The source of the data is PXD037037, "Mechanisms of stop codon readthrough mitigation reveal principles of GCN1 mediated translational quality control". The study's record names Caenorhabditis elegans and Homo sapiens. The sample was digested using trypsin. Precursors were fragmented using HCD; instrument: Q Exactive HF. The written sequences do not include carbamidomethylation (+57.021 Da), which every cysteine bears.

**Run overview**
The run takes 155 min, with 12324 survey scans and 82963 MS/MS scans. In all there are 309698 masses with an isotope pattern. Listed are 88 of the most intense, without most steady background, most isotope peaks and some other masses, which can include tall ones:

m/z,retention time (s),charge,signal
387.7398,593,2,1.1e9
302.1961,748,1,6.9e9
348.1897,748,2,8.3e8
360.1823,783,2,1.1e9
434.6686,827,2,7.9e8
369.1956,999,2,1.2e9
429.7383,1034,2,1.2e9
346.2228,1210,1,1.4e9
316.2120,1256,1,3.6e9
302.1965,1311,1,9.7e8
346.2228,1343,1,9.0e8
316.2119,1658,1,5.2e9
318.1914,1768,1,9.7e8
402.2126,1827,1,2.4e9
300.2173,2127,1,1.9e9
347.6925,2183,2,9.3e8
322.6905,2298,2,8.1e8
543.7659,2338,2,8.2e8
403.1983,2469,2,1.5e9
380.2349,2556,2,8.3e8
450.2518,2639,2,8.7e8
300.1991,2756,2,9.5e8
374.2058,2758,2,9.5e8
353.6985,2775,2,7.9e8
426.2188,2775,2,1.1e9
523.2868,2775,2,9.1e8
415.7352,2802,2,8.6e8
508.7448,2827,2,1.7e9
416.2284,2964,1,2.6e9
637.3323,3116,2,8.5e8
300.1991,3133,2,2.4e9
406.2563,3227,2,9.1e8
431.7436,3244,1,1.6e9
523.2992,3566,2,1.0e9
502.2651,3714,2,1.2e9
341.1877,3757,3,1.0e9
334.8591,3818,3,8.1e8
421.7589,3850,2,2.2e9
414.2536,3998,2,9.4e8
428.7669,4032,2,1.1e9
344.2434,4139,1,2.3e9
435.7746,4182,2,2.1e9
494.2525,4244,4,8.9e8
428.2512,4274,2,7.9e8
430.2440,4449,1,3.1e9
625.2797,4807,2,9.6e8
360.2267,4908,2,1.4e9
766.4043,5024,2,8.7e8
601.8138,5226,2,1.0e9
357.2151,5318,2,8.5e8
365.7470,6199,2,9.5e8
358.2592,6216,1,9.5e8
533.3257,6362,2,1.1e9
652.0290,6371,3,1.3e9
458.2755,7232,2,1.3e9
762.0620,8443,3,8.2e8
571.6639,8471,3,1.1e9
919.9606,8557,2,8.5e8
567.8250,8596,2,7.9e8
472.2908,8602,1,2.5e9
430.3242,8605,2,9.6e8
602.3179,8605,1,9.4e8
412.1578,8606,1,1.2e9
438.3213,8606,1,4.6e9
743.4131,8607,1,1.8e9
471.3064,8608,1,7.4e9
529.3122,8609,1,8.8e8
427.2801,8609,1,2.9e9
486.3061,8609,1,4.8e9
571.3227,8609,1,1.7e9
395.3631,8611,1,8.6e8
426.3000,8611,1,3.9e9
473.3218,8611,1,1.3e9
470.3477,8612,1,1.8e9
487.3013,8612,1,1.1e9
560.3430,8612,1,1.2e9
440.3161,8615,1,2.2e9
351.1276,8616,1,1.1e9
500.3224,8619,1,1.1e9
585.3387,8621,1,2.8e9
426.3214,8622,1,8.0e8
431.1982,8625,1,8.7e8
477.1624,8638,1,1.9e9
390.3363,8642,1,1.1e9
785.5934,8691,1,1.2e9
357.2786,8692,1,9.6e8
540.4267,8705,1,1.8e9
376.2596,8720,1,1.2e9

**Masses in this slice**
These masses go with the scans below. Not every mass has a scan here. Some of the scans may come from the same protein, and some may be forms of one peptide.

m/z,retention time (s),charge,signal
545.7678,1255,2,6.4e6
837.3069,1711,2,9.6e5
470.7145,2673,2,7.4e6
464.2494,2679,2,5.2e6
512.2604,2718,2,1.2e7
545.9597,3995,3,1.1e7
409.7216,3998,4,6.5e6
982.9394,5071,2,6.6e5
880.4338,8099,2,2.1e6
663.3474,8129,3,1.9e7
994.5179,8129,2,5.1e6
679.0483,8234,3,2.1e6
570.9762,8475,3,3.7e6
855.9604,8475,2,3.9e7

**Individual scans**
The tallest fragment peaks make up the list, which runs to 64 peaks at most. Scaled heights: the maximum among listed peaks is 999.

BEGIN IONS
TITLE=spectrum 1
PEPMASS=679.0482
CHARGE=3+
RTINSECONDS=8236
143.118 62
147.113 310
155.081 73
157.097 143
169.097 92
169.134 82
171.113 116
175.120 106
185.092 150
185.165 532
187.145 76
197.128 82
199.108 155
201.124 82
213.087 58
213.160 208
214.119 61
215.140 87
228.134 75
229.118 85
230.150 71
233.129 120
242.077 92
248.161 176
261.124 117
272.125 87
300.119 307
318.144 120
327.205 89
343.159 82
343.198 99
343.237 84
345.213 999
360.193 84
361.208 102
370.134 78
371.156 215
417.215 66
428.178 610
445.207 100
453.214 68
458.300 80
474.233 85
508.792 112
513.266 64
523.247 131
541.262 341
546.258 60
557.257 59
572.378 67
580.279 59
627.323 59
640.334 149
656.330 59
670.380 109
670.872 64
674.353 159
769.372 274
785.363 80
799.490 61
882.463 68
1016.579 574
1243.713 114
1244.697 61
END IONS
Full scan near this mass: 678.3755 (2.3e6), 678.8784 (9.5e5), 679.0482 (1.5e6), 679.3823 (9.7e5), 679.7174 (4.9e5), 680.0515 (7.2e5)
Annotation:
| m/z | ion |
|---|---|
| 147.113 | y1 |
| 343.237 | y3 |
| 572.378 | y5 |
| 1016.579 | y9 |
| 508.792 | y9(2+) |
| 1243.713 | y11 |
| 213.160 | b2 |
| 185.165 | a2 |
| 318.144 | int(YGP) |
| 327.205 | int(VNI) |
| 360.193 | int(PYV) |
| 417.215 | int(GPYV) |
| 445.207 | int(PAFE) |
| 474.233 | int(PYVN) |
| 546.258 | int(PAFET) |
| 674.353 | int(PAFETK) |
Call: VIYGPYVNIPAFETKPVK
Certainty: 0.90

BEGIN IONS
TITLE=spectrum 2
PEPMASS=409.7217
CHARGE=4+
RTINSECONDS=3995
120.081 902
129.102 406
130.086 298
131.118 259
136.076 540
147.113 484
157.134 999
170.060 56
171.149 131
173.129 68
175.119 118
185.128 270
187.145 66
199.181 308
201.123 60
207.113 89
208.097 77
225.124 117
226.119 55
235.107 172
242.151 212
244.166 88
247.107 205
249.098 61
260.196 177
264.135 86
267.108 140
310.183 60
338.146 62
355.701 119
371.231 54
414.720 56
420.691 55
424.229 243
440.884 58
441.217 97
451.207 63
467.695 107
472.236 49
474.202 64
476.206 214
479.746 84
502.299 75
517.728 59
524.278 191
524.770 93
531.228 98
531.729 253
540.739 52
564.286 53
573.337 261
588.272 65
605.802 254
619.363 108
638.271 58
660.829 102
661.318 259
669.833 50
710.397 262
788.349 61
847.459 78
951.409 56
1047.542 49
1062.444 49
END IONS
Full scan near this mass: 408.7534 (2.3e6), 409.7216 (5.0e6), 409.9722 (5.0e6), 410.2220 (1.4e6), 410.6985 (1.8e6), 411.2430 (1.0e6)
Annotation:
| m/z | ion |
|---|---|
| 147.113 | y1 |
| 260.196 | y2 |
| 502.299 | y4 |
| 573.337 | y5 |
| 710.397 | y6 |
| 355.701 | y6(2+) |
| 847.459 | y7 |
| 424.229 | y7(2+) |
| 1047.542 | y9 |
| 524.278 | y9(2+) |
| 605.802 | y10(2+) |
| 669.833 | y11(2+) |
| 185.128 | b2 |
| 129.102 | y1-H2O |
| 130.086 | y1-NH3 |
| 371.231 | y3-NH3 |
| 479.746 | y8-H2O(2+) |
| 660.829 | y11-H2O(2+) |
| 661.318 | y11-NH3(2+) |
| 157.134 | a2 |
| 207.113 | int(YA-CO) |
| 235.107 | int(YA) |
| 242.151 | int(IQ) |
| 249.098 | int(EH-H2O) |
| 267.108 | int(EH) |
| 338.146 | int(AEH) |
| 451.207 | int(HANQ) |
| 136.076 | imm. Y |
Call: ALIQYAEHHANQLK
Certainty: 0.99

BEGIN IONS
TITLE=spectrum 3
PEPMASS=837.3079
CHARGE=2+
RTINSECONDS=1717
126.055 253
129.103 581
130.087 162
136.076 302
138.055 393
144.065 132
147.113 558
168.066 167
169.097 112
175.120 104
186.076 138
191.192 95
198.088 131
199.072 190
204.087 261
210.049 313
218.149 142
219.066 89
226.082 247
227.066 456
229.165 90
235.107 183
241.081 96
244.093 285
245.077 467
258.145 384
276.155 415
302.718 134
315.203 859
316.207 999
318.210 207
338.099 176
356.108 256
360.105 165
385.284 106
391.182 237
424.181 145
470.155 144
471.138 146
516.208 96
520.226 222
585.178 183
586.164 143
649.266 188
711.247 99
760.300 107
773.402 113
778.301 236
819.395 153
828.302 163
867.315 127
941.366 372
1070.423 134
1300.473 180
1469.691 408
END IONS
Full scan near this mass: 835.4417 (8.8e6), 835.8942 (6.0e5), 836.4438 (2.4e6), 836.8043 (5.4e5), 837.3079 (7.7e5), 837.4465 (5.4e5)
Annotation:
| m/z | ion |
|---|---|
| 147.113 | y1 |
| 276.155 | y2 |
| 391.182 | y3 |
| 520.226 | y4 |
| 649.266 | y5 |
| 778.301 | y6 |
| 941.366 | y7 |
| 1070.423 | y8 |
| 1300.473 | y10 |
| 244.093 | b2 |
| 129.103 | y1-H2O |
| 130.087 | y1-NH3 |
| 258.145 | y2-H2O |
| 760.300 | y6-H2O |
| 226.082 | b2-H2O |
| 227.066 | b2-NH3 |
| 356.108 | b3-NH3 |
| 470.155 | b4-H2O |
| 471.138 | b4-NH3 |
| 585.178 | b5-H2O |
| 586.164 | b5-NH3 |
| 245.077 | int(DE) |
| 360.105 | int(DED) |
| 136.076 | imm. Y |
Call: QDEDDEYEEEDEK with an M+1 precursor
Certainty: 0.99

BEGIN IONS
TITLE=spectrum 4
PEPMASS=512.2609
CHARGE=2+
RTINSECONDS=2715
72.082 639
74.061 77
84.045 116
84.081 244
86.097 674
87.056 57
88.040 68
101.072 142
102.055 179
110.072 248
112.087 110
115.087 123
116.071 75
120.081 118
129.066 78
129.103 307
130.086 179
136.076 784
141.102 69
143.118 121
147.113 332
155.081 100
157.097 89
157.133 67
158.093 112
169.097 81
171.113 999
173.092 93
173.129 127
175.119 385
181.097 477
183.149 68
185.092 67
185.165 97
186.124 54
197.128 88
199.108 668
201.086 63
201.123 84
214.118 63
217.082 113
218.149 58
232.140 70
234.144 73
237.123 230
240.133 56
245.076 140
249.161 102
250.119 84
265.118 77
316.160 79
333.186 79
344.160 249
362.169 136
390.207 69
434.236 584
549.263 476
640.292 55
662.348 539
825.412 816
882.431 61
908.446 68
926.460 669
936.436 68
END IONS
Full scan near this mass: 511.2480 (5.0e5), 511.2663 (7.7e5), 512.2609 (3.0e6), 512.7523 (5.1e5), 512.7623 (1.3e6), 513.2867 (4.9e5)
Annotation:
| m/z | ion |
|---|---|
| 175.119 | y1 |
| 232.140 | y2 |
| 333.186 | y3 |
| 434.236 | y4 |
| 549.263 | y5 |
| 662.348 | y6 |
| 825.412 | y7 |
| 926.460 | y8 |
| 199.108 | b2 |
| 362.169 | b3 |
| 158.093 | y1-NH3 |
| 316.160 | y3-NH3 |
| 908.446 | y8-H2O |
| 181.097 | b2-H2O |
| 344.160 | b3-H2O |
| 171.113 | a2 |
| 217.082 | int(DT) |
| 237.123 | int(TY-CO) |
| 265.118 | int(TY) |
| 74.061 | imm. T |
| 86.097 | imm. L/I |
| 88.040 | imm. D |
| 112.087 | imm. R-NH3 |
| 136.076 | imm. Y |
Call: PTYLDTTGR
Certainty: 0.99

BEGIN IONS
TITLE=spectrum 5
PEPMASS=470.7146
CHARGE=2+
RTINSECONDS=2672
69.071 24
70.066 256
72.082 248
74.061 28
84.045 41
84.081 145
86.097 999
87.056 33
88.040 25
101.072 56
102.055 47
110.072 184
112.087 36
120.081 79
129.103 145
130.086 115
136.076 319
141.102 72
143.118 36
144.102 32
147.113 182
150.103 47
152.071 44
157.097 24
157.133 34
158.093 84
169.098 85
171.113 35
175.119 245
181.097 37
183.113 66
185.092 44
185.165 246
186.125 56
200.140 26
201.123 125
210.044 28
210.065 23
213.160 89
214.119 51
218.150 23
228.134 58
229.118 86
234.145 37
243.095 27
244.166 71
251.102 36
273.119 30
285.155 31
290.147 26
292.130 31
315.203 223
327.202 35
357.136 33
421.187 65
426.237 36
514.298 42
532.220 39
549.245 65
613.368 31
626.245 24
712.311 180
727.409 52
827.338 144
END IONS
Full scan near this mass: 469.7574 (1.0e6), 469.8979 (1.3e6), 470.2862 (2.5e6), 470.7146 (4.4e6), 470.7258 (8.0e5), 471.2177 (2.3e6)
Annotation:
| m/z | ion |
|---|---|
| 175.119 | y1 |
| 290.147 | y2 |
| 421.187 | y3 |
| 549.245 | y4 |
| 712.311 | y5 |
| 827.338 | y6 |
| 229.118 | b2 |
| 158.093 | y1-NH3 |
| 273.119 | y2-NH3 |
| 532.220 | y4-NH3 |
| 201.123 | a2 |
| 292.130 | int(YQ) |
| 84.045 | imm. Q-NH3 |
| 86.097 | imm. L/I |
| 88.040 | imm. D |
| 101.072 | imm. Q |
| 112.087 | imm. R-NH3 |
| 136.076 | imm. Y |
Call: IDYQMDR
Certainty: 0.99

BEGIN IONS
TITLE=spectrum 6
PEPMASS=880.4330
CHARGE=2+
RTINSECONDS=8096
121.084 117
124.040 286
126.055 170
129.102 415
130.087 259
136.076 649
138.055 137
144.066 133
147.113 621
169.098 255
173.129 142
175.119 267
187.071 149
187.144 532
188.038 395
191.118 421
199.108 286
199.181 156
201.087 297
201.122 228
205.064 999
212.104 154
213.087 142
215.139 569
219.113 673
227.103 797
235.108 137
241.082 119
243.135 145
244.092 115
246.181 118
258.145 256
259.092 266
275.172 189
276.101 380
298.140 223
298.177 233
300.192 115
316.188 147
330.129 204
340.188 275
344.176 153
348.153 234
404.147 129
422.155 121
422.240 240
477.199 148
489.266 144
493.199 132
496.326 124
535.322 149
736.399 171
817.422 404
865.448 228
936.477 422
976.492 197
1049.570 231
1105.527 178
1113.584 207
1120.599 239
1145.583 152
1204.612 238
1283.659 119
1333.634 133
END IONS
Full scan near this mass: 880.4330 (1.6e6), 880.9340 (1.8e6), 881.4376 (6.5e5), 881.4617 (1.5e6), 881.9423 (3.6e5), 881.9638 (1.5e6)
Annotation:
| m/z | ion |
|---|---|
| 147.113 | y1 |
| 275.172 | y2 |
| 422.240 | y3 |
| 535.322 | y4 |
| 736.399 | y6 |
| 865.448 | y7 |
| 936.477 | y8 |
| 1049.570 | y9 |
| 1120.599 | y10 |
| 1283.659 | y11 |
| 219.113 | b2 |
| 348.153 | b3 |
| 477.199 | b4 |
| 129.102 | y1-H2O |
| 130.087 | y1-NH3 |
| 258.145 | y2-NH3 |
| 191.118 | a2 |
| 330.129 | int(AEE) |
| 404.147 | int(EEY-H2O) |
| 422.155 | int(EEY) |
| 136.076 | imm. Y |
Call: FAEEYALAESNLFQK
Certainty: 0.99

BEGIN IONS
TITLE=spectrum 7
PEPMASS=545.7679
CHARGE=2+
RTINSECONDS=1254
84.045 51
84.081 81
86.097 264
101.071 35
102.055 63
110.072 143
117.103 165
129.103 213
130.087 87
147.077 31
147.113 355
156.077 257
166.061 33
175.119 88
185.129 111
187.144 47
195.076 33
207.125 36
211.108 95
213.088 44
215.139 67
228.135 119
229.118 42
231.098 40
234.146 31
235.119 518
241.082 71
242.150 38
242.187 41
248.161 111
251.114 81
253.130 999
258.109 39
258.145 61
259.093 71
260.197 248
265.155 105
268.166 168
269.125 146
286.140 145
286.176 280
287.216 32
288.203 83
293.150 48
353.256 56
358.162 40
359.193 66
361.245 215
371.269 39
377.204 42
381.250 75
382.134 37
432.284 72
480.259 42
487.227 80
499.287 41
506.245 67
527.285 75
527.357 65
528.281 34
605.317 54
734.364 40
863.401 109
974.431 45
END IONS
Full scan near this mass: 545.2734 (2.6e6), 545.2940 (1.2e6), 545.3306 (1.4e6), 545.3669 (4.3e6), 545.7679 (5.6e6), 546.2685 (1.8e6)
Annotation:
| m/z | ion |
|---|---|
| 147.113 | y1 |
| 248.161 | y2 |
| 377.204 | y3 |
| 506.245 | y4 |
| 605.317 | y5 |
| 734.364 | y6 |
| 863.401 | y7 |
| 228.135 | b2 |
| 129.103 | y1-H2O |
| 130.087 | y1-NH3 |
| 359.193 | y3-H2O |
| 974.431 | y8-NH3 |
| 487.227 | y8-H2O(2+) |
| 211.108 | b2-NH3 |
| 84.045 | imm. E-H2O |
| 84.081 | imm. K-NH3 |
| 101.071 | imm. Q |
| 102.055 | imm. E |
Call: VQEEVEETK
Certainty: 0.99

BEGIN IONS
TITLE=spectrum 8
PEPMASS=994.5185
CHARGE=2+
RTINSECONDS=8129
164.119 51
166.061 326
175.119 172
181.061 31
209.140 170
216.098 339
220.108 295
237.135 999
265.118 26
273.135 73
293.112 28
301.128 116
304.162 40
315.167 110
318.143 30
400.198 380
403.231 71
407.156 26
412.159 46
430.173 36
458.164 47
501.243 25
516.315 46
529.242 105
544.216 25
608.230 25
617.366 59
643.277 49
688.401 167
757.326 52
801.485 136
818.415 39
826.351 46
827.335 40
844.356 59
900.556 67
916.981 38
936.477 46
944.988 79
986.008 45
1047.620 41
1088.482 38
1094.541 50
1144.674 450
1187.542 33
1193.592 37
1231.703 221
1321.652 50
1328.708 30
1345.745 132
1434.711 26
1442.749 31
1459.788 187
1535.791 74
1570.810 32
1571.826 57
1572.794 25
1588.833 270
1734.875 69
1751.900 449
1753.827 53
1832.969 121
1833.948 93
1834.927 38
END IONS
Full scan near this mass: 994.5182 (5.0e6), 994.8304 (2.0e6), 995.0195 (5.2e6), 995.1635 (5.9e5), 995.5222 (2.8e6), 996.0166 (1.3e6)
Annotation:
| m/z | ion |
|---|---|
| 175.119 | y1 |
| 304.162 | y2 |
| 403.231 | y3 |
| 516.315 | y4 |
| 617.366 | y5 |
| 688.401 | y6 |
| 801.485 | y7 |
| 900.556 | y8 |
| 1047.620 | y9 |
| 1144.674 | y10 |
| 1231.703 | y11 |
| 1345.745 | y12 |
| 1459.788 | y13 |
| 1588.833 | y14 |
| 1751.900 | y15 |
| 944.988 | y16(2+) |
| 237.135 | b2 |
| 400.198 | b3 |
| 529.242 | b4 |
| 643.277 | b5 |
| 757.326 | b6 |
| 844.356 | b7 |
| 1088.482 | b9 |
| 1187.542 | b10 |
| 1328.708 | y12-NH3 |
| 1442.749 | y13-NH3 |
| 1570.810 | y14-H2O |
| 1571.826 | y14-NH3 |
| 1734.875 | y15-NH3 |
| 936.477 | y16-NH3(2+) |
| 826.351 | b7-H2O |
| 827.335 | b7-NH3 |
| 209.140 | a2 |
| 501.243 | a4 |
| 986.008 | p-NH3(2+) |
| 265.118 | int(YE-CO) |
| 273.135 | int(HY-CO) |
| 293.112 | int(YE) |
| 301.128 | int(HY) |
| 407.156 | int(YEN) |
| 412.159 | int(HYE-H2O) |
| 430.173 | int(HYE) |
| 544.216 | int(HYEN) |
Call: VHYENNSPFVIATIVER
Certainty: 0.99
Probably mixed in: SQVFSTAADNQPTVTIQVFEGERPMTK (3+), giving b2 216.098, b3 315.167, y7 818.415, y10 1193.592, y11 1321.652, y13 1535.791, y16 1832.969

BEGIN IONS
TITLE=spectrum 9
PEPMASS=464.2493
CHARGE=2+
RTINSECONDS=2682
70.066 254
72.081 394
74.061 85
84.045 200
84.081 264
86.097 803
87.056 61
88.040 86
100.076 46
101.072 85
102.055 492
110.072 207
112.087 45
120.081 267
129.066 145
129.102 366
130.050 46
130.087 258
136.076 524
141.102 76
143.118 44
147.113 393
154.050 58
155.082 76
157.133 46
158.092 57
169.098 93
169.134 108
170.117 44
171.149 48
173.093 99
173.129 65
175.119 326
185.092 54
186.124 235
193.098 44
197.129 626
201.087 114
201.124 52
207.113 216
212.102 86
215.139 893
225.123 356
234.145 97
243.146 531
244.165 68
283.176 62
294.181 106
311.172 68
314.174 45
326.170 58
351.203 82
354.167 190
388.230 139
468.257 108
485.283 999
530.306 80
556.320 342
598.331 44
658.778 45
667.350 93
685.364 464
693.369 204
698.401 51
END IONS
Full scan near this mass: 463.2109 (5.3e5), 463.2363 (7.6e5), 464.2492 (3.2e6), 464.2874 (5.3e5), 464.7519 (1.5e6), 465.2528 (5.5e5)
Annotation:
| m/z | ion |
|---|---|
| 175.119 | y1 |
| 388.230 | y4 |
| 485.283 | y5 |
| 243.146 | y5(2+) |
| 556.320 | y6 |
| 685.364 | y7 |
| 158.092 | y1-NH3 |
| 468.257 | y5-NH3 |
| 667.350 | y7-H2O |
| 225.123 | b2-H2O |
| 354.167 | b3-H2O |
| 102.055 | a1 |
| 215.139 | a2 |
| 141.102 | int(AP-CO) |
| 155.082 | int(PG) |
| 169.098 | int(AP) |
| 173.093 | int(EA-CO) |
| 201.087 | int(EA) |
| 212.102 | int(PGG) |
| 311.172 | int(PGGV) |
| 70.066 | imm. P |
| 72.081 | imm. V |
| 84.045 | imm. E-H2O |
| 86.097 | imm. L/I |
| 112.087 | imm. R-NH3 |
Call: EIEAPGGVR
Certainty: 0.99

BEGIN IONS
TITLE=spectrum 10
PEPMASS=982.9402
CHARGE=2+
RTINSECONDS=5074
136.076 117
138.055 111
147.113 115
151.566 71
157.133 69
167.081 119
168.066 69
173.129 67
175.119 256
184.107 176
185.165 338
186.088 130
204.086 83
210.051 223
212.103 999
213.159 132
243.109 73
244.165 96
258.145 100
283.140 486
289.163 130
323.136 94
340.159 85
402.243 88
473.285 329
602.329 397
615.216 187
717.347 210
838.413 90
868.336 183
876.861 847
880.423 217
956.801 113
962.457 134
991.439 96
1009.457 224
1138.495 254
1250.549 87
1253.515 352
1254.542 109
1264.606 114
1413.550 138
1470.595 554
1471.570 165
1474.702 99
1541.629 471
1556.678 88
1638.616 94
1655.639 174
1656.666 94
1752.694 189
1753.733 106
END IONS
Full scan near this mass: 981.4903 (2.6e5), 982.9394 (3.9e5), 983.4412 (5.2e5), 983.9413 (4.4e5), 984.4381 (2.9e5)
Annotation:
| m/z | ion |
|---|---|
| 175.119 | y1 |
| 289.163 | y2 |
| 402.243 | y3 |
| 473.285 | y4 |
| 602.329 | y5 |
| 717.347 | y6 |
| 880.423 | y7 |
| 1009.457 | y8 |
| 1138.495 | y9 |
| 1253.515 | y10 |
| 1413.550 | y11 |
| 1470.595 | y12 |
| 1541.629 | y13 |
| 1655.639 | y14 |
| 1752.694 | y15 |
| 876.861 | y15(2+) |
| 213.159 | b2 |
| 991.439 | y8-H2O |
| 1638.616 | y14-NH3 |
| 868.336 | y15-NH3(2+) |
| 185.165 | a2 |
| 184.107 | int(PN-CO) |
| 186.088 | int(NA) |
| 212.103 | int(PN) |
| 243.109 | int(NAG) |
| 283.140 | int(PNA) |
| 340.159 | int(PNAG) |
| 615.216 | int(PNAGCD) |
| 136.076 | imm. Y |
Call: IVPNAGCDEEYDEALNR
Certainty: 0.99

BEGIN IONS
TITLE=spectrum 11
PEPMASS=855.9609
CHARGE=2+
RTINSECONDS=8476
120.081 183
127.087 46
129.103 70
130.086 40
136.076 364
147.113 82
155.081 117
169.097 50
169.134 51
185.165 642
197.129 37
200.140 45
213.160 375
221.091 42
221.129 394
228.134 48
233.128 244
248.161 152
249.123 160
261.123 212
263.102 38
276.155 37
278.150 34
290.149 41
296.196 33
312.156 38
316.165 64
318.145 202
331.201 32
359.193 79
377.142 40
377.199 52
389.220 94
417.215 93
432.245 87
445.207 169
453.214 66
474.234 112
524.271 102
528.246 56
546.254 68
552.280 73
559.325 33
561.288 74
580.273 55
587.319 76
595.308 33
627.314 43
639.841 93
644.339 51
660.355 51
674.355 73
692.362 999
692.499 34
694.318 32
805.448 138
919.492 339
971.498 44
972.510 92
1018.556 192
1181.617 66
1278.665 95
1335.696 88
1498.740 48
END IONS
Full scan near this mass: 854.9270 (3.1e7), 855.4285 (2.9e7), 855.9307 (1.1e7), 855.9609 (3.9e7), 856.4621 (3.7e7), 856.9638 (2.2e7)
Relative to scan 1, the neutral mass is about 324.22 Da lighter. The peaks in common include scan 1's b2 and y1. Shifted by that mass: scan 1's y5 to 248.161 (y2 here), y9 to 692.362 (y6 here), y11 to 919.492 (y8 here).
Annotation:
| m/z | ion |
|---|---|
| 147.113 | y1 |
| 248.161 | y2 |
| 377.199 | y3 |
| 524.271 | y4 |
| 595.308 | y5 |
| 692.362 | y6 |
| 805.448 | y7 |
| 919.492 | y8 |
| 1018.556 | y9 |
| 1181.617 | y10 |
| 1278.665 | y11 |
| 639.841 | y11(2+) |
| 1335.696 | y12 |
| 1498.740 | y13 |
| 213.160 | b2 |
| 129.103 | y1-H2O |
| 130.086 | y1-NH3 |
| 359.193 | y3-H2O |
| 674.355 | y6-H2O |
| 185.165 | a2 |
| 127.087 | int(GP-CO) |
| 155.081 | int(GP) |
| 169.097 | int(PA) |
| 200.140 | int(NI-CO) |
| 221.091 | int(YG) |
| 228.134 | int(NI) |
| 233.128 | int(PY-CO) |
| 261.123 | int(PY) |
| 316.165 | int(PAF) |
| 318.145 | int(YGP) |
| 417.215 | int(GPYV) |
| 445.207 | int(PAFE) |
| 474.234 | int(PYVN) |
| 546.254 | int(PAFET) |
| 587.319 | int(PYVNI) |
| 120.081 | imm. F |
| 136.076 | imm. Y |
Call: VIYGPYVNIPAFETK
Certainty: 0.99

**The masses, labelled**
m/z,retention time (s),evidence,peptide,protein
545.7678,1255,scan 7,VQEEVEETK,ykt-6
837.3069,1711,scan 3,QDEDDEYEEEDEK with an M+1 precursor,pnn-1
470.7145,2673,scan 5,IDYQMDR,ribo-1
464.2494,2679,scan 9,EIEAPGGVR,pnn-1
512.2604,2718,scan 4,PTYLDTTGR,ribo-1
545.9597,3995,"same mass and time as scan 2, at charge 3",ALIQYAEHHANQLK,pnn-1
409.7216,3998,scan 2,ALIQYAEHHANQLK,pnn-1
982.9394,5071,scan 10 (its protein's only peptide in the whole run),IVPNAGCDEEYDEALNR,msh-6 (rests on one peptide)
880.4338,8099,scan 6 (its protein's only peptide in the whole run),FAEEYALAESNLFQK,sld-5 (rests on one peptide)
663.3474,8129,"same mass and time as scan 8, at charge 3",VHYENNSPFVIATIVER,ribo-1
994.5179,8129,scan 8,VHYENNSPFVIATIVER,ribo-1
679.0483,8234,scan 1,VIYGPYVNIPAFETKPVK,ribo-1
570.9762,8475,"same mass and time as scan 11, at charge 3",VIYGPYVNIPAFETK,ribo-1
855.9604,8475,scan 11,VIYGPYVNIPAFETK,ribo-1

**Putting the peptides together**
- Scans 1, 4, 5, 8 and 11: 5 peptides of Dolichyl-diphosphooligosaccharide--protein glycosyltransferase subunit 1 (ribo-1, Q9GZH4). These scans cover residues 180-214, 246-252 and 381-389 of its 586 residues.
- Scans 2, 3 and 9: 3 peptides of Pinin/SDK/MemA protein domain-containing protein (pnn-1, Q95ZQ5). These scans cover residues 72-80, 232-245 and 312-324 of its 359 residues.